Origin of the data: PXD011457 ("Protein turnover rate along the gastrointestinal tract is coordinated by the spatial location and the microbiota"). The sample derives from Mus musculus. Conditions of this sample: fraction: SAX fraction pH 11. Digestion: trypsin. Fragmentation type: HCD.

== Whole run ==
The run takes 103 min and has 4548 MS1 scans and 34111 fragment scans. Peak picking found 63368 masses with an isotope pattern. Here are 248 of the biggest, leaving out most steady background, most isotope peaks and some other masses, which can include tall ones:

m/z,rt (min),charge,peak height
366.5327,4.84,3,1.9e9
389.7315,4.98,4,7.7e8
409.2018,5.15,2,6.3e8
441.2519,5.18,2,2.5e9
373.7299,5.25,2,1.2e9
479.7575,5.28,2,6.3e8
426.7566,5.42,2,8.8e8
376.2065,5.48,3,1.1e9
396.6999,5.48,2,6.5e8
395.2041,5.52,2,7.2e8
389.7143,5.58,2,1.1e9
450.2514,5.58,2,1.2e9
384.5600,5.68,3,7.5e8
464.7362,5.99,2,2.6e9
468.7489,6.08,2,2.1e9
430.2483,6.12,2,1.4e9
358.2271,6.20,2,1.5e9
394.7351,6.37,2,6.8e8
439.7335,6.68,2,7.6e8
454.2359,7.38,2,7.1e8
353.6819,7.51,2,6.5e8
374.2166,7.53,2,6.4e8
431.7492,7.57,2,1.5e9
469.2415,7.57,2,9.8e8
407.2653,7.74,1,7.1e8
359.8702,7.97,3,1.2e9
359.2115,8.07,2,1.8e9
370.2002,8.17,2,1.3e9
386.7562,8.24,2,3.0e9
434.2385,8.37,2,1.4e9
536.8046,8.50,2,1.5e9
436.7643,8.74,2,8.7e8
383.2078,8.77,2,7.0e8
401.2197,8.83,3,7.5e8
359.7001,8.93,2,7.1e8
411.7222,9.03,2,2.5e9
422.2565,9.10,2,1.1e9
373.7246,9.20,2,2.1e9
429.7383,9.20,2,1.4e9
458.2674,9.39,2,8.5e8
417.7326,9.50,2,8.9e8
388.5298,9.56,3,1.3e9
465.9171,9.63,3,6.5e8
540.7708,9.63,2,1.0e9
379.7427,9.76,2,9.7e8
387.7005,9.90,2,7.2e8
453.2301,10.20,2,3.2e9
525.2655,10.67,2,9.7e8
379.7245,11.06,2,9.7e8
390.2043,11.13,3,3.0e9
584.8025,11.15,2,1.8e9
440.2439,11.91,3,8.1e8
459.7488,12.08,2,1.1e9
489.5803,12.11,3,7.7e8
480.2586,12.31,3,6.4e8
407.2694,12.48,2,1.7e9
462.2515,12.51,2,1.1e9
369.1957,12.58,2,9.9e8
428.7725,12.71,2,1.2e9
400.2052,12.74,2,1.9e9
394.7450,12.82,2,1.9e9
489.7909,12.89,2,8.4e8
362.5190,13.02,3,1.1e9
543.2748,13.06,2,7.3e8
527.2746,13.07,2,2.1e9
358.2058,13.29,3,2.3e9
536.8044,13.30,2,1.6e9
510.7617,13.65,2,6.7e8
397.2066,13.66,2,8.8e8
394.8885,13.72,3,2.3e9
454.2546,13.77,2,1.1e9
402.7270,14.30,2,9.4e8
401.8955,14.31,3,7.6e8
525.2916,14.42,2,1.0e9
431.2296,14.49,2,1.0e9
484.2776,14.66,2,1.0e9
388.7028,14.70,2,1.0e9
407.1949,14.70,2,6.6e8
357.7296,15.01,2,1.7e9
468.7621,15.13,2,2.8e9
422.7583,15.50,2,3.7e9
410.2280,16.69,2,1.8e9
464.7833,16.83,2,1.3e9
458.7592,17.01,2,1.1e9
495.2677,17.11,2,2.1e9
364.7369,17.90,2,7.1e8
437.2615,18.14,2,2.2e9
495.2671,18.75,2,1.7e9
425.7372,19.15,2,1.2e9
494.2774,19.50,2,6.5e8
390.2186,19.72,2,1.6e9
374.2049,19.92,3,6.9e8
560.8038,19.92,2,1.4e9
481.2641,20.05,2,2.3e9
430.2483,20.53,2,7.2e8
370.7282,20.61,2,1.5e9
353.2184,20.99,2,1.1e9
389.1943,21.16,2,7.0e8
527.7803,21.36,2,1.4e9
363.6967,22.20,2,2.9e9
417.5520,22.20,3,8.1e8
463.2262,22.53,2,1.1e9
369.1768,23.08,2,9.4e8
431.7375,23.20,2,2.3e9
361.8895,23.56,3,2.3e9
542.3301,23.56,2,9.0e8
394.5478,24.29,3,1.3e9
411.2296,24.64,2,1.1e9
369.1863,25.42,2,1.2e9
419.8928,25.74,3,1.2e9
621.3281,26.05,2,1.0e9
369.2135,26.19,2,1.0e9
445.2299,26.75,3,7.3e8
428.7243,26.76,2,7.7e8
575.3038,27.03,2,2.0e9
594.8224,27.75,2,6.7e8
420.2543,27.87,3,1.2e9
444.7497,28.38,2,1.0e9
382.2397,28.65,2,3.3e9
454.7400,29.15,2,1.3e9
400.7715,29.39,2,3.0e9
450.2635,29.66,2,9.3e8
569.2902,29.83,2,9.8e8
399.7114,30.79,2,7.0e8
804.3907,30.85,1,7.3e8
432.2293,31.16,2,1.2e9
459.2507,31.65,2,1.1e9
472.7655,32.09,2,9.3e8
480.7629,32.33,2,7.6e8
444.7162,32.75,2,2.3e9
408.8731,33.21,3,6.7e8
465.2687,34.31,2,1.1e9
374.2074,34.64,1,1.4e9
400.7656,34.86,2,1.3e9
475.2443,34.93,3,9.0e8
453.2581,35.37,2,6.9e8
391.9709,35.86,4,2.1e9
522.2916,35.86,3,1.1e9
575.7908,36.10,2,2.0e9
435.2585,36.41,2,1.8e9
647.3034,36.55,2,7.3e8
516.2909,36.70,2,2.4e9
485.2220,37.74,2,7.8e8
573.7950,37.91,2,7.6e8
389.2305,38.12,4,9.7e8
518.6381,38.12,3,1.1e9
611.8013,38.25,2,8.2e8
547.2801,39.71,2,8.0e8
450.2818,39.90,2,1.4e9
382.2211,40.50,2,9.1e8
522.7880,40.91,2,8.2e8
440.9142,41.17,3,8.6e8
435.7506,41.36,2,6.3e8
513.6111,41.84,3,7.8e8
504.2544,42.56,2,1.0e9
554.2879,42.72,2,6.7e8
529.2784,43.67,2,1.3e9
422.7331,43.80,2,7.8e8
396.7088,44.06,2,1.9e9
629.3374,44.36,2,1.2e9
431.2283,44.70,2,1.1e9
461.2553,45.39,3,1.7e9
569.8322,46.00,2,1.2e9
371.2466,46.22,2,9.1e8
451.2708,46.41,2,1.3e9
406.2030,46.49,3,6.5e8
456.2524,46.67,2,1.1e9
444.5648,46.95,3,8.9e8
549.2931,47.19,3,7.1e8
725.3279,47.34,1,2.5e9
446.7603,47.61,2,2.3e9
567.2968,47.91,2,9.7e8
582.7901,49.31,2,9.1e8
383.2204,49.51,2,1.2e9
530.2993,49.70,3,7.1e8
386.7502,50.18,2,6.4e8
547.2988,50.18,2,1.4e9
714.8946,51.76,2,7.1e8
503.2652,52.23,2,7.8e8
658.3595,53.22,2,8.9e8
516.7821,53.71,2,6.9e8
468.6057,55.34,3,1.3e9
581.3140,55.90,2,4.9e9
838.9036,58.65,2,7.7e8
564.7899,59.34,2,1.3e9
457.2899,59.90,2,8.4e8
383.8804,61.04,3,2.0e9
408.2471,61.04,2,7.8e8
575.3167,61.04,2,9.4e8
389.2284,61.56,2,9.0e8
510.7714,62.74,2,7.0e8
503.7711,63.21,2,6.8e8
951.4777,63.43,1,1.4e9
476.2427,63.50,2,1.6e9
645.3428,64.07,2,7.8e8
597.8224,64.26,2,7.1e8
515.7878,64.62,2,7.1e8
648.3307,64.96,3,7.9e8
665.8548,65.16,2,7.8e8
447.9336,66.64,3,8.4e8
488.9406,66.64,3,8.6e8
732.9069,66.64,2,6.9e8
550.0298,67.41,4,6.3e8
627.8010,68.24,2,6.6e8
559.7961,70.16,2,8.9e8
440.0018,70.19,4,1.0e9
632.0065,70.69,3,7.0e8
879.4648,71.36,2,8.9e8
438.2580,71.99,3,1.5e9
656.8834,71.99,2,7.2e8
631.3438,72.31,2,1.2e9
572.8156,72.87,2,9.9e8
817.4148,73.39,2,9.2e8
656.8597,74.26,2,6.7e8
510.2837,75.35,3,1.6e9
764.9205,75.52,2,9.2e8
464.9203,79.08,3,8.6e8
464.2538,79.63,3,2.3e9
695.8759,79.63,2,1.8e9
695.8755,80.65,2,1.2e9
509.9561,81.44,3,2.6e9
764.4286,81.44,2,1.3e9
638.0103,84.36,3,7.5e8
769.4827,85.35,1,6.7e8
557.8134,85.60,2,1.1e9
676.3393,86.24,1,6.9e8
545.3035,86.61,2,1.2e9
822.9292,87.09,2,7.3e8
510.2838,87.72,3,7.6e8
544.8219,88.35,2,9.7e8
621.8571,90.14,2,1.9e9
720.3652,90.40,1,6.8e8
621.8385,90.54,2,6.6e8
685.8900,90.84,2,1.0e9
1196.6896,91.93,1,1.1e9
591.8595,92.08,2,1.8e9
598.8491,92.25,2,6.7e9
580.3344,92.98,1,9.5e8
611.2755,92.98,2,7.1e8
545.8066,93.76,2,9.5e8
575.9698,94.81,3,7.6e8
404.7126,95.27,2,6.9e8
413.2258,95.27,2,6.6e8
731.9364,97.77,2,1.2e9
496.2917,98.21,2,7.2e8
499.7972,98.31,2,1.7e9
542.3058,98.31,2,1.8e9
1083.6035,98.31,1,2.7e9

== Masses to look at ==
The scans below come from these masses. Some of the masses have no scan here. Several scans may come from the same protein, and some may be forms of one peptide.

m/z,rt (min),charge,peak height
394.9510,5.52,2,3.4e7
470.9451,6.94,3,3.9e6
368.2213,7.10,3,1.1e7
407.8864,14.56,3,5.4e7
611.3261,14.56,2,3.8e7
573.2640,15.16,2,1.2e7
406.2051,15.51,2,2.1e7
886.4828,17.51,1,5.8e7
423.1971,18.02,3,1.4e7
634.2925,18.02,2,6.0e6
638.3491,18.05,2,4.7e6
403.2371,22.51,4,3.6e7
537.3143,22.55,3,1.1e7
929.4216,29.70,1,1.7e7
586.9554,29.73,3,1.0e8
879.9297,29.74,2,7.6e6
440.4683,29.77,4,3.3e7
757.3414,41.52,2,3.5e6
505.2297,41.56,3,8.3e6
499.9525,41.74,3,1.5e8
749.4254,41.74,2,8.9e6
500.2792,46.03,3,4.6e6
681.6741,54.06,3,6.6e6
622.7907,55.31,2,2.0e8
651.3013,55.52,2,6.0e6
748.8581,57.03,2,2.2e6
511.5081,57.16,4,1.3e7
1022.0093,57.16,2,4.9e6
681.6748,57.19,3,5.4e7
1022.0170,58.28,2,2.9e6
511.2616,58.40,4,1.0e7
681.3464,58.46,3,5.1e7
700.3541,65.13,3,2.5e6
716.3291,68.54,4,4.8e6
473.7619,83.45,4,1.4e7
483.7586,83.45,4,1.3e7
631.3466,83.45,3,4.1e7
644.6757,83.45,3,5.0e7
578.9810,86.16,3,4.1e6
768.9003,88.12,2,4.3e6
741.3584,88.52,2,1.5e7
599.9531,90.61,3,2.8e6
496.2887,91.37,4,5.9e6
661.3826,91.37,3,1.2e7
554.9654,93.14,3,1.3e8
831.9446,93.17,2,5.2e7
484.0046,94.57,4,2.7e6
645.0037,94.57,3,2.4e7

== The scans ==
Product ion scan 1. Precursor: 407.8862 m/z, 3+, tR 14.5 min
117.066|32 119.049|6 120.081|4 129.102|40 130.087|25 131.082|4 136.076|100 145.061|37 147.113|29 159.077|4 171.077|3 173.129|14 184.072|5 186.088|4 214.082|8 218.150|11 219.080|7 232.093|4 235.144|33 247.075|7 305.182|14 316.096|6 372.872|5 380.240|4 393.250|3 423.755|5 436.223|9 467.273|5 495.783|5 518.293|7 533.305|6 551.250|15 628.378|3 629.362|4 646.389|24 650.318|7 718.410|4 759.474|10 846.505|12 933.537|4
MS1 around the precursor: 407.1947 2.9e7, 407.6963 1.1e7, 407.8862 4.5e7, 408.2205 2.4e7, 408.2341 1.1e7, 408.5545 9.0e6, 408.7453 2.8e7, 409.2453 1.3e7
Match: SGSGSSILRTEK (0.99)
From: Protein cordon-bleu (Cobl, Q5NBX1)
Fragment matches: 117.066 [a2], 129.102 [y1-H2O], 130.087 [y1-NH3], 145.061 [b2], 147.113 [y1], 214.082 [b3-H2O], 232.093 [b3], 380.240 [y6++], 423.755 [y7++], 467.273 [y8++], 495.783 [y9++], 533.305 [y4], 628.378 [y5-H2O], 629.362 [y5-NH3], 646.389 [y5], 759.474 [y6], 846.505 [y7], 933.537 [y8]
Likely co-fragmented peptide: YVDMSAK, charge 2, m/z 407.20; its peaks: 218.150 [y2], 305.182 [y3], 436.223 [y4], 551.250 [y5], 650.318 [y6]

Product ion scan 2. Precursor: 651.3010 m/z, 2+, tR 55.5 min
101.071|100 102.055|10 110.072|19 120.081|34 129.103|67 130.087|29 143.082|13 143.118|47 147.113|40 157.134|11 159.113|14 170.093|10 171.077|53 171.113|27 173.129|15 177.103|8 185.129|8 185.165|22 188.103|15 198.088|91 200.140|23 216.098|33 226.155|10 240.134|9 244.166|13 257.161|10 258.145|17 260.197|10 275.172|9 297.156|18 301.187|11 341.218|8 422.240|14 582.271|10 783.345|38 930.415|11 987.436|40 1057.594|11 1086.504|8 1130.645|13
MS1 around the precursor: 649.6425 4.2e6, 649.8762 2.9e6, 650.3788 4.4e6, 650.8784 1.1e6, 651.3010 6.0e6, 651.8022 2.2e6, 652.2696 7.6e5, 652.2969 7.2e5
Match: (cam)-ASVGFGGSC(cam)FQK (0.70)
From: UDP-glucose 6-dehydrogenase (Ugdh, O70475), if the peptide is right
Fragment matches: 101.071 [a1], 120.081 [imm. F], 129.103 [y1-H2O], 130.087 [y1-NH3], 147.113 [y1], 188.103 [a2], 198.088 [b2-H2O], 216.098 [b2], 257.161 [y2-H2O], 258.145 [y2-NH3], 275.172 [y2], 297.156 [b3-H2O], 422.240 [y3], 582.271 [y4], 783.345 [y7], 930.415 [y8], 987.436 [y9], 1086.504 [y10]

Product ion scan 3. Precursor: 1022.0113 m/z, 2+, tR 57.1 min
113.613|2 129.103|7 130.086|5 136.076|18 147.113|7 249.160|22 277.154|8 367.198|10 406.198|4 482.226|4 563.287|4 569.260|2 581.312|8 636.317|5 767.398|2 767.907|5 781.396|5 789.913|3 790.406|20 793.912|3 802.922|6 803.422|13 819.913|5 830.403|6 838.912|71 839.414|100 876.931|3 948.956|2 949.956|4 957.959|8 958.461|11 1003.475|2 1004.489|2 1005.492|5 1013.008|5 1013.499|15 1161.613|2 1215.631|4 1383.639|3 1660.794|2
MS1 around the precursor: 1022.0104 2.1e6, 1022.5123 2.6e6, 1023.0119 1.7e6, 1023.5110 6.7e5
Match: YIEAC(cam)ARRIVQNSN(deam)GYK (0.90)
From: UDP-glucose 6-dehydrogenase (Ugdh, O70475)
Fragment matches: 129.103 [y1-H2O], 130.086 [y1-NH3], 136.076 [imm. Y], 147.113 [y1], 249.160 [a2], 277.154 [b2], 367.198 [y3], 406.198 [b3], 482.226 [y4], 569.260 [y5], 781.396 [b13++], 830.403 [b14-NH3++], 838.912 [b14++], 839.414 [b14++ iso1], 948.956 [b16++], 1003.475 [b8-NH3], 1005.492 [y9-H2O], 1013.008 [precursor-H2O++], 1013.499 [precursor-NH3++], 1161.613 [y10-H2O], 1215.631 [b10-NH3]

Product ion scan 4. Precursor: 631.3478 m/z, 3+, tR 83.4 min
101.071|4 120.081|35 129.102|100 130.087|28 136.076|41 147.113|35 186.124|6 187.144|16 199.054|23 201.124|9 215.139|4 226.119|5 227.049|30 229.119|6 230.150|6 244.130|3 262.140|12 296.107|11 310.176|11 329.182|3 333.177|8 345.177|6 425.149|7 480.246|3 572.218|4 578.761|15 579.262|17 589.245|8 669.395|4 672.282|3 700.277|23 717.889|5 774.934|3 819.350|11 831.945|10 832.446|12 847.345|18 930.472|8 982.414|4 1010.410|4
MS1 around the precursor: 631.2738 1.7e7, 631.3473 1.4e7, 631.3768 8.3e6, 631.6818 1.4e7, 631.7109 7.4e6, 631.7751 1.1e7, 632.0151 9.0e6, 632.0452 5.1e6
Match: TKDIVNGLRSVQTFADK (0.90)
From: Isoform 2 of F-actin-capping protein subunit beta (Capzb, P47757-2) (or a close relative)
Fragment matches: 101.071 [imm. Q], 120.081 [imm. F], 129.102 [y1-H2O], 130.087 [y1-NH3], 147.113 [y1], 230.150 [b2], 244.130 [y2-H2O], 262.140 [y2], 329.182 [VQT internal], 333.177 [y3], 345.177 [b3], 480.246 [y4], 717.889 [y13++], 831.945 [y15++], 832.446 [y15++ iso1]

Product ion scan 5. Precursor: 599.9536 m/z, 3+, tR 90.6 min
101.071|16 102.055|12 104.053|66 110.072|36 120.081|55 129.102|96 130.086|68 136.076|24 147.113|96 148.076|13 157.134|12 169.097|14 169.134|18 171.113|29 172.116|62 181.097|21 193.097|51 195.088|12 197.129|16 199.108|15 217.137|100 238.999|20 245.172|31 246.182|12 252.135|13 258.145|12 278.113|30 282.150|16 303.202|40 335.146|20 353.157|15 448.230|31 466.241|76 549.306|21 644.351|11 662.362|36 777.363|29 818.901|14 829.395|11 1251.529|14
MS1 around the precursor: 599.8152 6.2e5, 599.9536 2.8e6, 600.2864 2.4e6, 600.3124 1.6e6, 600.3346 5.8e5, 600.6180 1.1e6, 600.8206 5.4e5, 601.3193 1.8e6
Match: MLGNGRLEAMC(cam)FDGVK (0.90)
From: Eukaryotic translation initiation factor 1A, X-chromosomal (Eif1ax, Q8BMJ3)
Fragment matches: 102.055 [imm. E], 104.053 [imm. M], 120.081 [imm. F], 129.102 [y1-H2O], 130.086 [y1-NH3], 147.113 [y1], 217.137 [a2], 246.182 [y2], 303.202 [y3], 777.363 [y14++]

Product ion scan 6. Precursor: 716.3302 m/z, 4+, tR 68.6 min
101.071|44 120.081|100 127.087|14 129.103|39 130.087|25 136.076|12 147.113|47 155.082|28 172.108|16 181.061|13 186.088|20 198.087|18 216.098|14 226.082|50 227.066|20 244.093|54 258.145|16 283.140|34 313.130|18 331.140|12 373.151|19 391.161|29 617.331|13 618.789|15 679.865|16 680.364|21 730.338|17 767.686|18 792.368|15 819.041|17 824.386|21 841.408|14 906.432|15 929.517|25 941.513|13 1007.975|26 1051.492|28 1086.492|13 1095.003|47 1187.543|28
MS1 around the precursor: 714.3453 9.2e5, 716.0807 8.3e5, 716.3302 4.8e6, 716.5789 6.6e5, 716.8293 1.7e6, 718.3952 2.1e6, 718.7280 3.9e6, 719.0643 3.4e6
Match: QDFPGQSSGFEYSRSGNPTRNC(cam)LEK at M+1 (0.90)
From: Cystathionine gamma-lyase (Cth, Q8VCN5)
Fragment matches: 101.071 [a1], 120.081 [imm. F], 127.087 [PG-CO internal], 129.103 [y1-H2O], 130.087 [y1-NH3], 136.076 [imm. Y], 147.113 [y1], 155.082 [PG internal], 186.088 [GQ internal], 216.098 [a2], 226.082 [b2-H2O], 227.066 [b2-NH3], 244.093 [b2], 258.145 [y2-H2O], 283.140 [PGQ internal], 373.151 [b3-H2O], 391.161 [b3], 730.338 [y19+++], 824.386 [y22+++], 841.408 [y14++], 1007.975 [y17++], 1051.492 [y18++], 1086.492 [y19-NH3++], 1095.003 [y19++], 1187.543 [y21++]

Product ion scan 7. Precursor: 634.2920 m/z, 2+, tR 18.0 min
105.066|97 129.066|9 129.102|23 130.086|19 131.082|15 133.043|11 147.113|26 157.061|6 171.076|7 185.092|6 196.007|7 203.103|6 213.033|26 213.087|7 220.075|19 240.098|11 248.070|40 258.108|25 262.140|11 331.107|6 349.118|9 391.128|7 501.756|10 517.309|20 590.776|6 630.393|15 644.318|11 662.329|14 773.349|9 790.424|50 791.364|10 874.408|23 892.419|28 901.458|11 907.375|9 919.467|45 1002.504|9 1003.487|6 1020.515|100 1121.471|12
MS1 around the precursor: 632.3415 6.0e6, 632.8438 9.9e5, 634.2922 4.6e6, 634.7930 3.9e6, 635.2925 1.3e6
Match: SC(cam)TEC(cam)IRVDK (0.99)
From: Integrin beta-4 (Itgb4, A2A863)
Fragment matches: 129.102 [y1-H2O], 130.086 [y1-NH3], 133.043 [imm. C(cam)], 147.113 [y1], 220.075 [a2], 248.070 [b2], 262.140 [y2], 331.107 [b3-H2O], 349.118 [b3], 391.128 [C(cam)TE internal], 501.756 [y8-H2O++], 517.309 [y4], 590.776 [y9++], 630.393 [y5], 790.424 [y6], 901.458 [y7-H2O], 907.375 [b7], 919.467 [y7], 1002.504 [y8-H2O], 1003.487 [y8-NH3], 1020.515 [y8], 1121.471 [b9]

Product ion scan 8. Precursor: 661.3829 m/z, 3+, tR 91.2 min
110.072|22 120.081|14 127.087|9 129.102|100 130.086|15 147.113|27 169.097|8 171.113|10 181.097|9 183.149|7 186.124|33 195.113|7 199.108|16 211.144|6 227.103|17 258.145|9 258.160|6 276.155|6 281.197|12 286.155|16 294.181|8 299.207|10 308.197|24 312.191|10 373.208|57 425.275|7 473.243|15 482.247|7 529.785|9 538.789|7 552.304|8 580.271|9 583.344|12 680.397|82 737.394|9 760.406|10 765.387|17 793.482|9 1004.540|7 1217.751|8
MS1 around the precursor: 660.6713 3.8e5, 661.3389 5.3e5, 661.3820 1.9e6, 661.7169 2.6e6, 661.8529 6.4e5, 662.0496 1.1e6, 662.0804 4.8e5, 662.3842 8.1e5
Match: GKLEEAHPTLIIPPLPEK (0.99)
From: Sorting nexin-7 (Snx7, Q9CY18)
Fragment matches: 110.072 [imm. H], 129.102 [y1-H2O], 130.086 [y1-NH3], 147.113 [y1], 169.097 [b2-NH3], 171.113 [PT-CO internal], 181.097 [PT-H2O internal], 183.149 [IP-CO internal], 186.124 [b2], 195.113 [PP internal], 199.108 [PT internal], 211.144 [IP internal], 227.103 [PE internal], 258.145 [y2-H2O], 276.155 [y2], 281.197 [b3-H2O], 294.181 [PTL-H2O internal], 299.207 [b3], 308.197 [IPP internal], 312.191 [PTL internal], 373.208 [y3], 425.275 [PTLI internal], 473.243 [b9-H2O++], 482.247 [b9++], 529.785 [b10-H2O++], 538.789 [b10++], 583.344 [y5], 680.397 [y6], 737.394 [a7], 765.387 [b7], 793.482 [y7], 1217.751 [y11]

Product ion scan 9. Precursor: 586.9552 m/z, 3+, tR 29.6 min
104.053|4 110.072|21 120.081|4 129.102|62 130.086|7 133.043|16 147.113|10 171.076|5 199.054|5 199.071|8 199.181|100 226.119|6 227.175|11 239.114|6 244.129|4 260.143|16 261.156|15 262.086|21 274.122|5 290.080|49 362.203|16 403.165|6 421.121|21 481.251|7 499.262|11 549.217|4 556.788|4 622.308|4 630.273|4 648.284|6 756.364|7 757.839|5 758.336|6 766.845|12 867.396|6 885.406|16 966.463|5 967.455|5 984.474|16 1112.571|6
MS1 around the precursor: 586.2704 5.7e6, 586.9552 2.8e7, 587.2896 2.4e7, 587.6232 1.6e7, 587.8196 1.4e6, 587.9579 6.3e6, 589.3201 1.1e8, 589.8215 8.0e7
Match: LIC(cam)EMKVEEQHTNK (0.99)
From: Acyl-coenzyme A thioesterase 13 (Acot13, Q9CQR4)
Fragment matches: 104.053 [imm. M], 110.072 [imm. H], 129.102 [y1-H2O], 130.086 [y1-NH3], 133.043 [imm. C(cam)], 147.113 [y1], 199.181 [a2], 227.175 [b2], 239.114 [HT internal], 244.129 [y2-NH3], 260.143 [MK internal], 261.156 [y2], 262.086 [C(cam)E-CO internal], 274.122 [IC(cam) internal], 290.080 [C(cam)E internal], 362.203 [y3], 403.165 [IC(cam)E internal], 421.121 [C(cam)EM internal], 481.251 [y4-H2O], 499.262 [y4], 549.217 [C(cam)EMK internal], 556.788 [y9++], 622.308 [y10++], 756.364 [y6], 757.839 [y12-H2O++], 758.336 [y12-NH3++], 766.845 [y12++], 867.396 [y7-H2O], 885.406 [y7], 966.463 [y8-H2O], 967.455 [y8-NH3], 984.474 [y8], 1112.571 [y9]

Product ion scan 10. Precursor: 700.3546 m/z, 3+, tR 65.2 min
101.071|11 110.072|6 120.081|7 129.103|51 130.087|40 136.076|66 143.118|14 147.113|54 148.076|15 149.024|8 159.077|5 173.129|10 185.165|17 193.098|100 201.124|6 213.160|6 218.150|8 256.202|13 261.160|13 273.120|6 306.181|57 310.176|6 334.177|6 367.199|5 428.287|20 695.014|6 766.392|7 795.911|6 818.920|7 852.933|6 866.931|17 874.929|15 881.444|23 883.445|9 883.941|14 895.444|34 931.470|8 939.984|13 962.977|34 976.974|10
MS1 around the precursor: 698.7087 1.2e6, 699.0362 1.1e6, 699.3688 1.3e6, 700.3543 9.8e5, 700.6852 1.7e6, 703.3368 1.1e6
Match: (cam)-YIEAC(cam)ARRIVQNSNGYK (0.40)
From: UDP-glucose 6-dehydrogenase (Ugdh, O70475), if the peptide is right
Fragment matches: 101.071 [imm. Q], 129.103 [y1-H2O], 130.087 [y1-NH3], 136.076 [imm. Y], 147.113 [y1], 185.165 [IV-CO internal], 193.098 [a1], 213.160 [IV internal], 306.181 [a2], 310.176 [y2], 334.177 [b2], 367.199 [y3], 766.392 [b12++], 818.920 [y14++], 866.931 [b14++], 874.929 [y15-NH3++], 883.445 [y15++], 883.941 [y15++ iso1], 895.444 [b15++], 931.470 [y16-NH3++], 939.984 [y16++], 976.974 [b16++]

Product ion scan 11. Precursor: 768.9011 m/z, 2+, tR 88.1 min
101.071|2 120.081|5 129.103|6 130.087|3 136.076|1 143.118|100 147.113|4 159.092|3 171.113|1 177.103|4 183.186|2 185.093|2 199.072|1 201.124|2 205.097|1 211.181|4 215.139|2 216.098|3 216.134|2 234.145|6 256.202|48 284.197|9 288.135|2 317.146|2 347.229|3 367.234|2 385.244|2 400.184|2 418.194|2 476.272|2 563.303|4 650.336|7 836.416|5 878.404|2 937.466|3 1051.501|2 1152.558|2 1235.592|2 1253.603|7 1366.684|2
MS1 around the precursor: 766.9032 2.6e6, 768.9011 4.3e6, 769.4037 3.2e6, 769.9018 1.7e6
Match: (cam)-ILTTNTWSSELSK (0.85)
From: UDP-glucose 6-dehydrogenase (Ugdh, O70475)
Fragment matches: 129.103 [y1-H2O], 130.087 [y1-NH3], 143.118 [a1], 147.113 [y1], 159.092 [imm. W], 171.113 [b1], 201.124 [LS internal], 215.139 [LT internal], 216.098 [TN internal], 216.134 [y2-H2O], 234.145 [y2], 256.202 [a2], 284.197 [b2], 288.135 [TW internal], 317.146 [TTN internal], 347.229 [y3], 367.234 [b3-H2O], 385.244 [b3], 418.194 [TTNT internal], 476.272 [y4], 563.303 [y5], 650.336 [y6], 836.416 [y7], 937.466 [y8], 1051.501 [y9], 1152.558 [y10], 1235.592 [y11-H2O], 1253.603 [y11], 1366.684 [y12]

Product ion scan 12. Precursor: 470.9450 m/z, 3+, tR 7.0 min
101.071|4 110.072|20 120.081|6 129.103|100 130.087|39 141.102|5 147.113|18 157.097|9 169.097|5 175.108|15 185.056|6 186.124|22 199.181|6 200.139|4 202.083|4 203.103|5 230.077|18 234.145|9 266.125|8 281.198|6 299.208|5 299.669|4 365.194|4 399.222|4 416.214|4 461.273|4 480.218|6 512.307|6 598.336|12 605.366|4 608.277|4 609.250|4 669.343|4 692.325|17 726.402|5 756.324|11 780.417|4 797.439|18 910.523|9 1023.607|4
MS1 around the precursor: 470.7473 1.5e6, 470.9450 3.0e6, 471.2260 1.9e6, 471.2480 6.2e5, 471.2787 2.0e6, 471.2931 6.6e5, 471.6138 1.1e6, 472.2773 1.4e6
Match: TTGKLIAQGRHTK (0.99)
From: Acyl-coenzyme A thioesterase 13 (Acot13, Q9CQR4)
Fragment matches: 101.071 [imm. Q], 110.072 [imm. H], 129.103 [y1-H2O], 130.087 [y1-NH3], 147.113 [y1], 175.108 [a2], 203.103 [b2], 299.208 [GKL internal], 399.222 [y7++], 512.307 [y9++], 726.402 [y6], 780.417 [y7-NH3], 797.439 [y7], 910.523 [y8], 1023.607 [y9]

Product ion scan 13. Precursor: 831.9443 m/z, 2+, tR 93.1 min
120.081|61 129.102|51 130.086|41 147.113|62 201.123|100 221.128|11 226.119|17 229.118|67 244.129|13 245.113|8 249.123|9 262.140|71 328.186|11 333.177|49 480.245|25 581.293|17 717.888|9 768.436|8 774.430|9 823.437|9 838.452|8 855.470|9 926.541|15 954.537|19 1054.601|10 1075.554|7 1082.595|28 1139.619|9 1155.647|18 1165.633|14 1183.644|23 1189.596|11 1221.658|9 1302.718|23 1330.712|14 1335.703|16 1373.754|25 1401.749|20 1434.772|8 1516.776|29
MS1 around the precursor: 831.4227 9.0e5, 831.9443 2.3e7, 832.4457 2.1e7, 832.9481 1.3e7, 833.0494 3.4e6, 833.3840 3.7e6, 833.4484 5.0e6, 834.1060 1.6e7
Against scan 4, the neutral mass is about 229.15 Da lighter. Shared peaks include scan 4's y1, y2, y3, y4 and y13++.
Match: DIVNGLRSVQTFADK (0.99)
From: Isoform 2 of F-actin-capping protein subunit beta (Capzb, P47757-2) (or a close relative)
Fragment matches: 120.081 [imm. F], 129.102 [y1-H2O], 130.086 [y1-NH3], 147.113 [y1], 201.123 [a2], 221.128 [TF-CO internal], 229.118 [b2], 244.129 [y2-H2O], 245.113 [y2-NH3], 249.123 [TF internal], 262.140 [y2], 328.186 [b3], 333.177 [y3], 480.245 [y4], 581.293 [y5], 717.888 [y13++], 768.436 [b7], 774.430 [y14++], 823.437 [precursor-NH3++], 855.470 [b8], 926.541 [a9], 954.537 [b9], 1054.601 [a10], 1082.595 [b10], 1155.647 [a11], 1165.633 [b11-H2O], 1183.644 [b11], 1221.658 [y11], 1302.718 [a12], 1330.712 [b12], 1335.703 [y12], 1373.754 [a13], 1401.749 [b13], 1434.772 [y13], 1516.776 [b14]

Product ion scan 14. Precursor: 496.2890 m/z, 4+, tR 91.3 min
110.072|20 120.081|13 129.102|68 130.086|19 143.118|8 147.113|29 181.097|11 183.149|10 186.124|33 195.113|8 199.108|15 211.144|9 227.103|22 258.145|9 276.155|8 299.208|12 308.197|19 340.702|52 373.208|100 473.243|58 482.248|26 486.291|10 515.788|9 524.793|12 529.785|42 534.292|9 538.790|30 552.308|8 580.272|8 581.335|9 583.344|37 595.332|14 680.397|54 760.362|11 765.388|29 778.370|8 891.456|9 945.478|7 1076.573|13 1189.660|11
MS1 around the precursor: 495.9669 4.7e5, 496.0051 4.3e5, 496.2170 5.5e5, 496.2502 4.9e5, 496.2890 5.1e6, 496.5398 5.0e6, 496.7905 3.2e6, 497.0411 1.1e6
Same neutral mass as scan 8, in a different charge state and at about the same time. Recurring here: that scan's b7, b9++, b10++, y1, y2, y3, y5 and y6.
Match: GKLEEAHPTLIIPPLPEK (0.99)
From: Sorting nexin-7 (Snx7, Q9CY18)
Fragment matches: 110.072 [imm. H], 129.102 [y1-H2O], 130.086 [y1-NH3], 147.113 [y1], 181.097 [PT-H2O internal], 183.149 [IP-CO internal], 186.124 [b2], 195.113 [PP internal], 199.108 [PT internal], 211.144 [IP internal], 227.103 [PE internal], 258.145 [y2-H2O], 276.155 [y2], 299.208 [b3], 308.197 [IPP internal], 340.702 [y6++], 373.208 [y3], 473.243 [b9-H2O++], 482.248 [b9++], 486.291 [y4], 529.785 [b10-H2O++], 534.292 [PPLPE internal], 538.790 [b10++], 583.344 [y5], 595.332 [b11++], 680.397 [y6], 765.388 [b7], 945.478 [b9-H2O], 1076.573 [b10], 1189.660 [b11]

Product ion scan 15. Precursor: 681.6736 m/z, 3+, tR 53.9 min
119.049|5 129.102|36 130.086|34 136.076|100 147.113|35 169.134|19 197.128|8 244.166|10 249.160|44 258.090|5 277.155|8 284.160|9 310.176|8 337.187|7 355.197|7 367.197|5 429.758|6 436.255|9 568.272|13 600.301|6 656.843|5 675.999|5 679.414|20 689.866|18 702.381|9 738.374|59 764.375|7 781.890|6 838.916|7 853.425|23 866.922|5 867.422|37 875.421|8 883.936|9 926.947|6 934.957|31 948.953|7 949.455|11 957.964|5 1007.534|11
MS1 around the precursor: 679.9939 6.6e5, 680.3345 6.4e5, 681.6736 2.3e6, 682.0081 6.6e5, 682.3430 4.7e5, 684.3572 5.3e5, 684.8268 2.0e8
Same neutral mass as scan 3, in a different charge state, but 3 min earlier. A modification may sit on another residue here, which would move the fragments between the two sites. The peaks in common include that scan's b2, b14++, b16++, y1 and y3.
Match: YIEAC(cam)ARRIVQN(deam)SNGYK (0.85)
From: UDP-glucose 6-dehydrogenase (Ugdh, O70475)
Fragment matches: 129.102 [y1-H2O], 130.086 [y1-NH3], 136.076 [imm. Y], 147.113 [y1], 249.160 [a2], 277.155 [b2], 310.176 [y2], 367.197 [y3], 568.272 [y5], 675.999 [precursor-NH3+++], 738.374 [b12++], 781.890 [b13++], 838.916 [b14++], 867.422 [b15++], 875.421 [y15-NH3++], 883.936 [y15++], 948.953 [b16++], 949.455 [b16++ iso1]

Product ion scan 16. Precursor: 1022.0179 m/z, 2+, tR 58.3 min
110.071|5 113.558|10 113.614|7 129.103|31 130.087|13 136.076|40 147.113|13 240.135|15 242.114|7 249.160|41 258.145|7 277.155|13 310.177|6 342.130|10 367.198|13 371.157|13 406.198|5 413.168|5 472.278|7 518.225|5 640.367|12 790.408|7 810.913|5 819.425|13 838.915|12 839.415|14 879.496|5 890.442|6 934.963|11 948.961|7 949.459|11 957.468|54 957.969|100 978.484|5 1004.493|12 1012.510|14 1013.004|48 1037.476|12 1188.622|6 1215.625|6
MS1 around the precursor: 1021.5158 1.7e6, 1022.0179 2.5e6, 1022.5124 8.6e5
The same precursor as scan 3. Shared peaks include that scan's b2, b3, b14++, b16++, y1 and y3.
Match: YIEAC(cam)ARRIVQNSN(deam)GYK (0.75); or YIEAC(cam)ARRIVQNSNGYK at M+1 (0.10)
From: UDP-glucose 6-dehydrogenase (Ugdh, O70475)
Fragment matches for the first candidate: 129.103 [y1-H2O], 130.087 [y1-NH3], 136.076 [imm. Y], 147.113 [y1], 249.160 [a2], 277.155 [b2], 310.177 [y2], 367.198 [y3], 406.198 [b3], 838.915 [b14++], 839.415 [b14++ iso1], 948.961 [b16++], 949.459 [b16++ iso1], 1013.004 [precursor-H2O++], 1215.625 [b10-NH3]

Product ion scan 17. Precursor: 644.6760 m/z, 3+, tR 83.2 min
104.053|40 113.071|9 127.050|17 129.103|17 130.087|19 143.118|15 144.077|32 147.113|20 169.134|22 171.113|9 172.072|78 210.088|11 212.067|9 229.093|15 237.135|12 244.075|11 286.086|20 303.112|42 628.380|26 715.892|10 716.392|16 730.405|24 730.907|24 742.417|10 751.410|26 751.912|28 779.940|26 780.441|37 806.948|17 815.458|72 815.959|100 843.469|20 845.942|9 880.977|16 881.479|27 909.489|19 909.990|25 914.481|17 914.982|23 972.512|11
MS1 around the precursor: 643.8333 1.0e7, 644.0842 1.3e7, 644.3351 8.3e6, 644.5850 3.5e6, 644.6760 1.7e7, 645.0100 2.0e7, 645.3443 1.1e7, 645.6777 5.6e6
Match: NGMAVARFLETNPRVEK (0.99)
From: Cystathionine gamma-lyase (Cth, Q8VCN5)
Fragment matches: 104.053 [imm. M], 129.103 [y1-H2O], 130.087 [y1-NH3], 143.118 [AV-CO internal], 144.077 [a2], 147.113 [y1], 171.113 [AV internal], 172.072 [b2], 286.086 [b3-NH3], 303.112 [b3], 628.380 [y5], 730.405 [y12++], 730.907 [y12++ iso1], 742.417 [y6], 779.940 [y13++], 780.441 [y13++ iso1], 806.948 [y14-NH3++], 815.458 [y14++], 815.959 [y14++ iso1], 843.469 [y7], 880.977 [y15++], 881.479 [y15++ iso1], 909.489 [y16++], 909.990 [y16++ iso1], 972.512 [y8]

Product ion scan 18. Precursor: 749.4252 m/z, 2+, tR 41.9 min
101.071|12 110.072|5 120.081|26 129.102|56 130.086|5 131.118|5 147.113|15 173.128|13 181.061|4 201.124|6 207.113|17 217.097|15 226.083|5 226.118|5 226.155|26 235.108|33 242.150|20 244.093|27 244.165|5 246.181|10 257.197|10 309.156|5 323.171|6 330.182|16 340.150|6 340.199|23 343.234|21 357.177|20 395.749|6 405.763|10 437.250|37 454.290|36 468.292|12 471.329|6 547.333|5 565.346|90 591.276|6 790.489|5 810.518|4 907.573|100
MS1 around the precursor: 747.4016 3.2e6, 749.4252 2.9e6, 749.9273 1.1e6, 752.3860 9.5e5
Match: FSLQDPPNKKPKV (0.99)
From: UDP-glucose 6-dehydrogenase (Ugdh, O70475)
Fragment matches: 101.071 [imm. Q], 120.081 [imm. F], 173.128 [SL-CO internal], 201.124 [SL internal], 207.113 [a2], 217.097 [b2-H2O], 226.155 [KP internal], 235.108 [b2], 242.150 [LQ internal], 244.093 [QD internal], 246.181 [y2], 257.197 [KK internal], 309.156 [PPN internal], 330.182 [b3-H2O], 340.199 [PNK internal], 343.234 [y3], 357.177 [LQD internal], 405.763 [y7++], 437.250 [PPNK internal], 454.290 [y8++], 468.292 [PNKK internal], 471.329 [y4], 565.346 [PPNKK internal], 591.276 [b5], 810.518 [y7], 907.573 [y8]

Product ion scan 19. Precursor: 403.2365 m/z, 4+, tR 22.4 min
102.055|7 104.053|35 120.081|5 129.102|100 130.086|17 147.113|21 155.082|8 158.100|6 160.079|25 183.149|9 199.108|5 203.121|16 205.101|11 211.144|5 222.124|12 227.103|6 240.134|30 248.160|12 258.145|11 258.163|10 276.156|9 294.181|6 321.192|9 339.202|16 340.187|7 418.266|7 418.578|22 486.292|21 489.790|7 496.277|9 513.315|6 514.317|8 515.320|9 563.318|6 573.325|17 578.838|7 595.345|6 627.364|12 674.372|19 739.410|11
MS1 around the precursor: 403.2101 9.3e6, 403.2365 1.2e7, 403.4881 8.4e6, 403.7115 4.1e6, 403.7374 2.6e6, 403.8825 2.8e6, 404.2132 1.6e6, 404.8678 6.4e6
Match: EKVPEERVKPGLTK (0.99)
From: Protein cordon-bleu (Cobl, Q5NBX1)
Fragment matches: 102.055 [a1], 129.102 [y1-H2O], 130.086 [y1-NH3], 147.113 [y1], 240.134 [b2-H2O], 248.160 [y2], 258.145 [b2], 258.163 [y5++], 339.202 [b3-H2O], 340.187 [b3-NH3], 418.266 [y4], 418.578 [y11+++], 513.315 [ERVK internal], 514.317 [y9++], 515.320 [y5], 578.838 [y10++], 627.364 [y11++], 739.410 [PEERVK internal]

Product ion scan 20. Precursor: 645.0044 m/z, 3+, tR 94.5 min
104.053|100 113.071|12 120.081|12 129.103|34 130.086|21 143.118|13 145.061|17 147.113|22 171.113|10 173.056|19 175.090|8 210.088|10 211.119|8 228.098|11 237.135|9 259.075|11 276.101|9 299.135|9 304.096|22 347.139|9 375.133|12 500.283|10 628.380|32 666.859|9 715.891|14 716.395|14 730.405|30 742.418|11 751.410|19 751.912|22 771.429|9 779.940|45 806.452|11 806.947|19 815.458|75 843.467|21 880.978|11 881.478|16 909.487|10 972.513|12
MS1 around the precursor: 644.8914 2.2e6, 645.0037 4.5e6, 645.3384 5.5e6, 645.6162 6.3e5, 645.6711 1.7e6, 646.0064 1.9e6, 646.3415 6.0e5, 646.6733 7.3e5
Compared with scan 17, this peptide measures about 0.99 Da heavier. Shared peaks include that scan's y6, y7, y8, y12++, y13++, y14++, y15++ and y16++. Shifted by that mass: that scan's b2 to 173.056, b3 to 304.096.
Match: N(deam)GMAVARFLETNPRVEK (0.99)
From: Cystathionine gamma-lyase (Cth, Q8VCN5)
Fragment matches: 104.053 [imm. M], 120.081 [imm. F], 129.103 [y1-H2O], 130.086 [y1-NH3], 143.118 [AV-CO internal], 145.061 [a2], 147.113 [y1], 171.113 [AV internal], 173.056 [b2], 276.101 [a3], 304.096 [b3], 347.139 [a4], 375.133 [b4], 628.380 [y5], 730.405 [y12++], 742.418 [y6], 771.429 [y13-NH3++], 779.940 [y13++], 806.452 [y14-H2O++], 806.947 [y14-NH3++], 815.458 [y14++], 843.467 [y7], 880.978 [y15++], 881.478 [y15++ iso1], 909.487 [y16++], 972.513 [y8]

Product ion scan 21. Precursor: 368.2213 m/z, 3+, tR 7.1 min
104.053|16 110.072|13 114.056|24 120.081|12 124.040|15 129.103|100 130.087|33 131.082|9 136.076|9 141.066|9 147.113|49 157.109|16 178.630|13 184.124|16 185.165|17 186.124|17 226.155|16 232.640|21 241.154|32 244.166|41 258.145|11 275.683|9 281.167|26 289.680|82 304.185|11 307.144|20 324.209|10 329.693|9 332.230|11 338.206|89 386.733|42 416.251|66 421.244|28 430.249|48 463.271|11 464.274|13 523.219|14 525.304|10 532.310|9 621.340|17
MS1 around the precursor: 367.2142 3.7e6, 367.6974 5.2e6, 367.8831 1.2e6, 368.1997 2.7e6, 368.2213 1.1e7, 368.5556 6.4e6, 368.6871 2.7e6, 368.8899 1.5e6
Match: RRAPPPPSPK (0.99)
From: Protein cordon-bleu (Cobl, Q5NBX1)
Fragment matches: 129.103 [y1-H2O], 130.087 [y1-NH3], 147.113 [y1], 157.109 [b2++], 226.155 [y2-H2O], 232.640 [b4-NH3++], 241.154 [b4++], 244.166 [y2], 281.167 [b5-NH3++], 289.680 [b5++], 329.693 [b6-NH3++], 338.206 [b6++], 386.733 [b7++], 421.244 [b8-H2O++], 430.249 [b8++], 464.274 [b4-NH3], 525.304 [y5]

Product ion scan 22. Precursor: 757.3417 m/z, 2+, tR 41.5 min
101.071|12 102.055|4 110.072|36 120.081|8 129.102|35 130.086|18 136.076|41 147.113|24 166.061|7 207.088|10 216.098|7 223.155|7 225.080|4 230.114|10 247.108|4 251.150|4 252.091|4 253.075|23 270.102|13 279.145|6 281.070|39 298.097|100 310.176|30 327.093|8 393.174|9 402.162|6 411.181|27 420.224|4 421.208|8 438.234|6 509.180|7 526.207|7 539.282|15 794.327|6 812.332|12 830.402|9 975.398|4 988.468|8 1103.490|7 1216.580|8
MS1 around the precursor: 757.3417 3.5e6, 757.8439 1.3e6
Match: C(cam)HLDASGAYTQYK (0.99)
From: Integrin beta-4 (Itgb4, A2A863)
Fragment matches: 101.071 [imm. Q], 110.072 [imm. H], 129.102 [y1-H2O], 130.086 [y1-NH3], 136.076 [imm. Y], 147.113 [y1], 216.098 [ASG internal], 223.155 [HL-CO internal], 230.114 [TQ internal], 251.150 [HL internal], 270.102 [a2], 298.097 [b2], 310.176 [y2], 393.174 [b3-H2O], 411.181 [b3], 420.224 [y3-H2O], 421.208 [y3-NH3], 438.234 [y3], 526.207 [b4], 539.282 [y4], 794.327 [b8-H2O], 812.332 [b8], 830.402 [y7], 975.398 [b9], 988.468 [y9], 1103.490 [y10], 1216.580 [y11]

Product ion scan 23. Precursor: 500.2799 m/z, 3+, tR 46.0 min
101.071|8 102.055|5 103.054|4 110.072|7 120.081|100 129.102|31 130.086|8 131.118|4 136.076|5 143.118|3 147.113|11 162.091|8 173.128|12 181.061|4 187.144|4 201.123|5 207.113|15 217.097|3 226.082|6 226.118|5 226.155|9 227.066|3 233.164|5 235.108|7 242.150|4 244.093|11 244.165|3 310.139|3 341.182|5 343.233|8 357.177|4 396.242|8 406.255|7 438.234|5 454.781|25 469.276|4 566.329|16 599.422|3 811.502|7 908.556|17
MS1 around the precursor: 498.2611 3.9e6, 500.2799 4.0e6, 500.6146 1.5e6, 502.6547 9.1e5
Against scan 18, the neutral mass is about 0.98 Da heavier. Shared peaks include that scan's b2 and y3. Shifted by that mass, divided by the ion's charge: that scan's y7 to 811.502, y7++ to 406.255, y8 to 908.556, y8++ to 454.781.
Match: FSLQDPPN(deam)KKPKV (0.80)
From: UDP-glucose 6-dehydrogenase (Ugdh, O70475), if the peptide is right
Fragment matches: 101.071 [imm. Q], 120.081 [imm. F], 173.128 [SL-CO internal], 201.123 [SL internal], 207.113 [a2], 217.097 [b2-H2O], 226.155 [KP internal], 235.108 [b2], 242.150 [LQ internal], 244.093 [QD internal], 310.139 [DPP internal], 341.182 [PN(deam)K internal], 343.233 [y3], 357.177 [LQD internal], 406.255 [y7++], 438.234 [PPN(deam)K internal], 454.781 [y8++], 469.276 [PN(deam)KK internal], 566.329 [PPN(deam)KK internal], 599.422 [y5], 811.502 [y7], 908.556 [y8]

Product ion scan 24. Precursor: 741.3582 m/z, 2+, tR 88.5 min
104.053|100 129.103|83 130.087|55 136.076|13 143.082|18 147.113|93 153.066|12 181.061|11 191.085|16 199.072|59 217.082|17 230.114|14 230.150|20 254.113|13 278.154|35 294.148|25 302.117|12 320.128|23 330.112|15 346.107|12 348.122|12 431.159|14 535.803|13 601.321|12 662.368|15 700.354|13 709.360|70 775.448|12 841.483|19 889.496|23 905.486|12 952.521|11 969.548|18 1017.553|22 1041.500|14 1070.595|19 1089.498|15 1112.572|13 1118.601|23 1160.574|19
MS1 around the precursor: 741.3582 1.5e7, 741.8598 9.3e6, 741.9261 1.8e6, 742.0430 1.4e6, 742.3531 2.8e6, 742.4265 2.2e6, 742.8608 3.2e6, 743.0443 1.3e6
Match: (ac)-SSM(ox)TQNLREVMK (0.99)
From: Acyl-coenzyme A thioesterase 13 (Acot13, Q9CQR4)
Fragment matches: 104.053 [imm. M], 129.103 [y1-H2O], 130.087 [y1-NH3], 147.113 [y1], 199.072 [b2-H2O], 217.082 [b2], 230.114 [TQ internal], 278.154 [y2], 346.107 [b3-H2O], 662.368 [y5], 709.360 [precursor-CH4SO++], 775.448 [y6], 889.496 [y7], 1017.553 [y8], 1041.500 [b9-CH4SO], 1118.601 [y9]

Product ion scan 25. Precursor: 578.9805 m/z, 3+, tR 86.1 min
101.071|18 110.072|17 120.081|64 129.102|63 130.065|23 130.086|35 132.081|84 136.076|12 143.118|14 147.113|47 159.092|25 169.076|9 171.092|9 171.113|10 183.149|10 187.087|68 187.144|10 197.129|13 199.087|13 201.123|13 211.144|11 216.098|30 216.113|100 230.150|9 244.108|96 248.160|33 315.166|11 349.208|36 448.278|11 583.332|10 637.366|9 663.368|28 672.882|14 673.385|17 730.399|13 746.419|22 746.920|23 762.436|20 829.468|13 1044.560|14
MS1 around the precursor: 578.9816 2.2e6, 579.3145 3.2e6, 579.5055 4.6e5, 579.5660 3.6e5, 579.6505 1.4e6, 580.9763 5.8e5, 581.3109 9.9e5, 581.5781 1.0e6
Match: GWFAGRNLAVSQVTTK (0.99)
From: Beta-1,4 N-acetylgalactosaminyltransferase 1 (B4galnt1, Q09200)
Fragment matches: 101.071 [imm. Q], 120.081 [imm. F], 129.102 [y1-H2O], 130.086 [y1-NH3], 143.118 [AV-CO internal], 147.113 [y1], 159.092 [imm. W], 171.113 [AV internal], 201.123 [VT internal], 216.098 [SQ internal], 216.113 [a2], 230.150 [y2-H2O], 244.108 [b2], 248.160 [y2], 315.166 [VSQ internal], 349.208 [y3], 448.278 [y4], 637.366 [y12++], 663.368 [y6], 672.882 [y13++], 673.385 [y13++ iso1], 746.419 [y14++], 746.920 [y14++ iso1], 762.436 [y7]

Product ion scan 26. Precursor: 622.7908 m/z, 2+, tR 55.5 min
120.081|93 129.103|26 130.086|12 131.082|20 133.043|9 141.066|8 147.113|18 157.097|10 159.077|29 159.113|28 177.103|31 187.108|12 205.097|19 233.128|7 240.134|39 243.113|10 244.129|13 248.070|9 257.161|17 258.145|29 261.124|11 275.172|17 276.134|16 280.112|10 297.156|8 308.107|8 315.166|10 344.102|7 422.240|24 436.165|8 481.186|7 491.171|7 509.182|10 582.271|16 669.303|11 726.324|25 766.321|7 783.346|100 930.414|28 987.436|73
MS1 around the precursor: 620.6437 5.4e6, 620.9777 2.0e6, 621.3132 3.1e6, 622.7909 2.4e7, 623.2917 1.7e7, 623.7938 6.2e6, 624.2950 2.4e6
Match: ASVGFGGSC(cam)FQK (0.99)
From: UDP-glucose 6-dehydrogenase (Ugdh, O70475)
Fragment matches: 120.081 [imm. F], 129.103 [y1-H2O], 130.086 [y1-NH3], 131.082 [a2], 133.043 [imm. C(cam)], 141.066 [b2-H2O], 147.113 [y1], 157.097 [VG internal], 159.077 [b2], 159.113 [SV-CO internal], 177.103 [GF-CO internal], 187.108 [SV internal], 205.097 [GF internal], 240.134 [b3-H2O], 244.129 [SVG internal], 248.070 [SC(cam) internal], 257.161 [y2-H2O], 258.145 [b3], 275.172 [y2], 276.134 [FQ internal], 280.112 [C(cam)F-CO internal], 297.156 [b4-H2O], 308.107 [C(cam)F internal], 315.166 [b4], 422.240 [y3], 436.165 [C(cam)FQ internal], 582.271 [y4], 669.303 [y5], 726.324 [y6], 766.321 [y7-NH3], 783.346 [y7], 930.414 [y8], 987.436 [y9]

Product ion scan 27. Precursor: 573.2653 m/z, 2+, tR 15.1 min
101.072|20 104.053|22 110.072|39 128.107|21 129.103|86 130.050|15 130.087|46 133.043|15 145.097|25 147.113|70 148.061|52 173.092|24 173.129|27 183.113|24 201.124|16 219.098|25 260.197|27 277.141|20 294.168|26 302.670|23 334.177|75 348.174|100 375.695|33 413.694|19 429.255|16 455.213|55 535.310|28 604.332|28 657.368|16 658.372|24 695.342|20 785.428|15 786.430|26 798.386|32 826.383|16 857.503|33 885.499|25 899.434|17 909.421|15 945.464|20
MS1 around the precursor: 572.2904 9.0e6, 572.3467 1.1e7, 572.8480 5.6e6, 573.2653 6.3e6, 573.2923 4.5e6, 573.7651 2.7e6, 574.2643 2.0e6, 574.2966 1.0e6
Match: HRLQC(cam)MTAE (0.99)
From: Beta-1,4 N-acetylgalactosaminyltransferase 1 (B4galnt1, Q09200)
Fragment matches: 101.072 [imm. Q], 104.053 [imm. M], 110.072 [imm. H], 130.050 [y1-H2O], 133.043 [imm. C(cam)], 148.061 [y1], 219.098 [y2], 277.141 [b2-NH3], 294.168 [b2], 348.174 [b5++], 413.694 [b6++], 455.213 [b7-H2O++], 535.310 [b4], 695.342 [b5], 798.386 [a6], 826.383 [b6], 909.421 [b7-H2O]

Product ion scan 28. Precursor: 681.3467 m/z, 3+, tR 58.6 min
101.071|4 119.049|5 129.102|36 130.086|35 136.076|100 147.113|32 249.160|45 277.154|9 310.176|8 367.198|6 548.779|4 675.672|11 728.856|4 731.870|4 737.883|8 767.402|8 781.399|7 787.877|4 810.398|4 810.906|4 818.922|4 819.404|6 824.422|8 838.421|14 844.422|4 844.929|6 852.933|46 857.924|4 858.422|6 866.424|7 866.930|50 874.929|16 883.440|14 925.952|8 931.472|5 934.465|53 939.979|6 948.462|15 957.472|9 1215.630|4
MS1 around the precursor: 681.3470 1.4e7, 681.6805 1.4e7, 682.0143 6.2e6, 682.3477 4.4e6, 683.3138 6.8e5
Against scan 15, this peptide measures about 0.98 Da lighter. Recurring here: scan 15's b2, y1, y2 and y3. Shifted by that mass, divided by the ion's charge: scan 15's b12++ to 737.883, b13++ to 781.399, b14++ to 838.421, b15++ to 866.930, b16++ to 948.462.
Match: YIEAC(cam)ARRIVQNSNGYK (0.99)
From: UDP-glucose 6-dehydrogenase (Ugdh, O70475)
Fragment matches: 101.071 [imm. Q], 129.102 [y1-H2O], 130.086 [y1-NH3], 136.076 [imm. Y], 147.113 [y1], 249.160 [a2], 277.154 [b2], 310.176 [y2], 367.198 [y3], 675.672 [precursor-NH3+++], 737.883 [b12++], 781.399 [b13++], 818.922 [y14++], 838.421 [b14++], 857.924 [b15-H2O++], 858.422 [b15-NH3++], 866.930 [b15++], 874.929 [y15-NH3++], 883.440 [y15++], 931.472 [y16-NH3++], 939.979 [y16++], 948.462 [b16++], 1215.630 [b10-NH3]

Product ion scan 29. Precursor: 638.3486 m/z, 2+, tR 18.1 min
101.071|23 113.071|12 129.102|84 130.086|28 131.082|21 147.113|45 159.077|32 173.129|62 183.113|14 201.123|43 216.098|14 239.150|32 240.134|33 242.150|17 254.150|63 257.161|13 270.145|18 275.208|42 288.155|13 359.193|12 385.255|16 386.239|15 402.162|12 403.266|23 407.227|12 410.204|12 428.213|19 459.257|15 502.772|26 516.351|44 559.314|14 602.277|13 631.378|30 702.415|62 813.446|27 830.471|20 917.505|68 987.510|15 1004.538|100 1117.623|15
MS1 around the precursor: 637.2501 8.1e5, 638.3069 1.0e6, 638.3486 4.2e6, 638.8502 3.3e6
Match: ASLSSQADLQKK (0.99)
From: Protein cordon-bleu (Cobl, Q5NBX1)
Fragment matches: 101.071 [imm. Q], 129.102 [y1-H2O], 130.086 [y1-NH3], 131.082 [a2], 147.113 [y1], 159.077 [b2], 173.129 [SL-CO internal], 183.113 [SL-H2O internal], 201.123 [SL internal], 216.098 [SQ internal], 242.150 [LQ internal], 254.150 [b3-H2O], 257.161 [QK internal], 270.145 [SLS-H2O internal], 275.208 [y2], 288.155 [SLS internal], 359.193 [b4], 385.255 [y3-H2O], 386.239 [y3-NH3], 402.162 [SQAD internal], 403.266 [y3], 407.227 [y7-NH3++], 428.213 [b5-H2O], 459.257 [y8++], 502.772 [y9++], 516.351 [y4], 559.314 [y10++], 631.378 [y5], 702.415 [y6], 813.446 [y7-NH3], 830.471 [y7], 917.505 [y8], 987.510 [y9-NH3], 1004.538 [y9], 1117.623 [y10]

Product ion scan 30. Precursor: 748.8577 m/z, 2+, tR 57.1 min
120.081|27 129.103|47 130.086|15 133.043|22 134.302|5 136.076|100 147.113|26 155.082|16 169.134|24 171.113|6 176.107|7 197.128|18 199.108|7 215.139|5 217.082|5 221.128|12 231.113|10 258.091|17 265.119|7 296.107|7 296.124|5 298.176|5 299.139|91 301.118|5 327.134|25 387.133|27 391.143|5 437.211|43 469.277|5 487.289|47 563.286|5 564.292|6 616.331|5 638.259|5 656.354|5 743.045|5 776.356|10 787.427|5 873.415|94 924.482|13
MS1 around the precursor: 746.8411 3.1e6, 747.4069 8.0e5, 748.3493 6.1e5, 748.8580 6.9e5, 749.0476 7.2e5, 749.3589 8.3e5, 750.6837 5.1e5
Match: YYTPVPC(cam)EPATAK (0.99)
From: Signal transducer and activator of transcription 5B (Stat5b, P42232)
Fragment matches: 129.103 [y1-H2O], 130.086 [y1-NH3], 133.043 [imm. C(cam)], 136.076 [imm. Y], 147.113 [y1], 169.134 [PV-CO internal], 171.113 [TP-CO internal], 197.128 [PV internal], 199.108 [TP internal], 258.091 [PC(cam) internal], 265.119 [YT internal], 298.176 [TPV internal], 299.139 [a2], 327.134 [b2], 387.133 [PC(cam)E internal], 437.211 [y8++], 469.277 [y5-H2O], 487.289 [y5], 616.331 [y6], 776.356 [y7], 873.415 [y8]

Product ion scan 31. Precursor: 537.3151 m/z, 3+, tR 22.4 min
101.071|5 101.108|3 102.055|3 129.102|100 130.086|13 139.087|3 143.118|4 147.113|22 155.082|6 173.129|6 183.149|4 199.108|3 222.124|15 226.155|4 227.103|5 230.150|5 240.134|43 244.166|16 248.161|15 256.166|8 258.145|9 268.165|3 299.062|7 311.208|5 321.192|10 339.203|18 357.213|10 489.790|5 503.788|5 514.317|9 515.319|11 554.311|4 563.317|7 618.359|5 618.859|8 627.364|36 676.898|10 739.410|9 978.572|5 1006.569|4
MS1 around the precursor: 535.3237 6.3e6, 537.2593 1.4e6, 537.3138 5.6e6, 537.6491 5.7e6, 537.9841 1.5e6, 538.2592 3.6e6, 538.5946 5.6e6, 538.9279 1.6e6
The same neutral mass as scan 19, in a different charge state and at about the same time. Recurring here: scan 19's b2, y1, y2, y5, y9++ and y11++.
Match: EKVPEERVKPGLTK (0.90)
From: Protein cordon-bleu (Cobl, Q5NBX1)
Fragment matches: 101.108 [imm. K], 102.055 [a1], 129.102 [y1-H2O], 130.086 [y1-NH3], 147.113 [y1], 155.082 [PG internal], 199.108 [PE-CO internal], 226.155 [KP internal], 227.103 [PE internal], 230.150 [a2], 240.134 [b2-H2O], 248.161 [y2], 258.145 [b2], 268.165 [PGL internal], 339.203 [b3-H2O], 357.213 [b3], 514.317 [y9++], 515.319 [y5], 618.359 [y11-H2O++], 618.859 [y11-H2O++ iso1], 627.364 [y11++], 676.898 [y12++], 739.410 [PEERVK internal]

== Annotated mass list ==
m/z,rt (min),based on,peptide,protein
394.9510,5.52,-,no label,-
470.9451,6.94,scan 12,TTGKLIAQGRHTK,Acot13
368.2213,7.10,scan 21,RRAPPPPSPK,Cobl
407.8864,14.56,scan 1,SGSGSSILRTEK,Cobl
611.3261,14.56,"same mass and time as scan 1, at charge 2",SGSGSSILRTEK,Cobl
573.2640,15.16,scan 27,HRLQC(cam)MTAE,B4galnt1
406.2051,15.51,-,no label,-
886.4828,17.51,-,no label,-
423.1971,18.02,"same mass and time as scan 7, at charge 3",SC(cam)TEC(cam)IRVDK,Itgb4
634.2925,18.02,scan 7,SC(cam)TEC(cam)IRVDK,Itgb4
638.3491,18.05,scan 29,ASLSSQADLQKK,Cobl
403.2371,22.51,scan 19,EKVPEERVKPGLTK,Cobl
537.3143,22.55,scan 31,EKVPEERVKPGLTK,Cobl
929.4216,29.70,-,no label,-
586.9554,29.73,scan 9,LIC(cam)EMKVEEQHTNK,Acot13
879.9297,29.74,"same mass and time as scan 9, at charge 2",LIC(cam)EMKVEEQHTNK,Acot13
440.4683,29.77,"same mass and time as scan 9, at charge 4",LIC(cam)EMKVEEQHTNK,Acot13
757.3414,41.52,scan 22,C(cam)HLDASGAYTQYK,Itgb4
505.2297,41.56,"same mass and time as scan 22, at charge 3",C(cam)HLDASGAYTQYK,Itgb4
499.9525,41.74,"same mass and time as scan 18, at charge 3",FSLQDPPNKKPKV,Ugdh
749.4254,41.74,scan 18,FSLQDPPNKKPKV,Ugdh
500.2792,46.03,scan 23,FSLQDPPN(deam)KKPKV (uncertain),"Ugdh, if the peptide is right"
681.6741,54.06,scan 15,YIEAC(cam)ARRIVQN(deam)SNGYK,Ugdh
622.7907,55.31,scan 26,ASVGFGGSC(cam)FQK,Ugdh
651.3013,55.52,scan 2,(cam)-ASVGFGGSC(cam)FQK (uncertain),"Ugdh, if the peptide is right"
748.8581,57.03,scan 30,YYTPVPC(cam)EPATAK,Stat5b
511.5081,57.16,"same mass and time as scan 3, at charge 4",YIEAC(cam)ARRIVQNSN(deam)GYK,Ugdh
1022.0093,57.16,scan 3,YIEAC(cam)ARRIVQNSN(deam)GYK,Ugdh
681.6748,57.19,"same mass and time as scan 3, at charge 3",YIEAC(cam)ARRIVQNSN(deam)GYK,Ugdh
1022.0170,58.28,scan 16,YIEAC(cam)ARRIVQNSN(deam)GYK (uncertain),Ugdh
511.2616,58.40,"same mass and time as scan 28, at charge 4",YIEAC(cam)ARRIVQNSNGYK,Ugdh
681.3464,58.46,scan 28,YIEAC(cam)ARRIVQNSNGYK,Ugdh
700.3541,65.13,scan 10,(cam)-YIEAC(cam)ARRIVQNSNGYK (only a guess),"Ugdh, if the peptide is right"
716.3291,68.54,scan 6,QDFPGQSSGFEYSRSGNPTRNC(cam)LEK at M+1,Cth
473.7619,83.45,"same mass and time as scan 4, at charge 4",TKDIVNGLRSVQTFADK,Capzb (or a close relative)
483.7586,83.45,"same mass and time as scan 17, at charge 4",NGMAVARFLETNPRVEK,Cth
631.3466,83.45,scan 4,TKDIVNGLRSVQTFADK,Capzb (or a close relative)
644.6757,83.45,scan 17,NGMAVARFLETNPRVEK,Cth
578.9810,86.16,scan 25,GWFAGRNLAVSQVTTK,B4galnt1
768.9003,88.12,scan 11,(cam)-ILTTNTWSSELSK,Ugdh
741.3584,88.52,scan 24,(ac)-SSM(ox)TQNLREVMK,Acot13
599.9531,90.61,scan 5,MLGNGRLEAMC(cam)FDGVK,Eif1ax
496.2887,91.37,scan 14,GKLEEAHPTLIIPPLPEK,Snx7
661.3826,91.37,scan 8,GKLEEAHPTLIIPPLPEK,Snx7
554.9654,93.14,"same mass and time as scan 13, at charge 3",DIVNGLRSVQTFADK,Capzb (or a close relative)
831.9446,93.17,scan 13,DIVNGLRSVQTFADK,Capzb (or a close relative)
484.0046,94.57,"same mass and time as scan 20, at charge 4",N(deam)GMAVARFLETNPRVEK,Cth
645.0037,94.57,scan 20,N(deam)GMAVARFLETNPRVEK,Cth

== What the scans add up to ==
- Scans 1, 19, 21, 29 and 31: 4 peptides of Protein cordon-bleu (Cobl, Q5NBX1). These scans cover residues 136-149, 325-334, 345-356 and 536-547 of its 1337 residues.
- Scans 3, 11, 15, 16, 18, 26 and 28: 4 peptides of UDP-glucose 6-dehydrogenase (Ugdh, O70475). These scans cover residues 108-124, 208-220, 268-279 and 481-493 of its 493 residues. Scans 2, 10 and 23 may belong here too.
- Scans 4 and 13: 2 peptides of Isoform 2 of F-actin-capping protein subunit beta (Capzb, P47757-2). These scans cover residues 236-252 of its 272 residues. Each could also come from a close relative.
- Scans 6, 17 and 20: 2 peptides of Cystathionine gamma-lyase (Cth, Q8VCN5). These scans cover residues 48-72 and 271-287 of its 398 residues.
- Scans 7 and 22: 2 peptides of Integrin beta-4 (Itgb4, A2A863). These scans cover residues 38-47 and 289-301 of its 1818 residues.
- Scans 9, 12 and 24: 3 peptides of Acyl-coenzyme A thioesterase 13 (Acot13, Q9CQR4). These scans cover residues 2-13, 38-51 and 124-136 of its 140 residues.
- Scans 25 and 27: 2 peptides of Beta-1,4 N-acetylgalactosaminyltransferase 1 (B4galnt1, Q09200). These scans cover residues 335-350 and 525-533 of its 533 residues.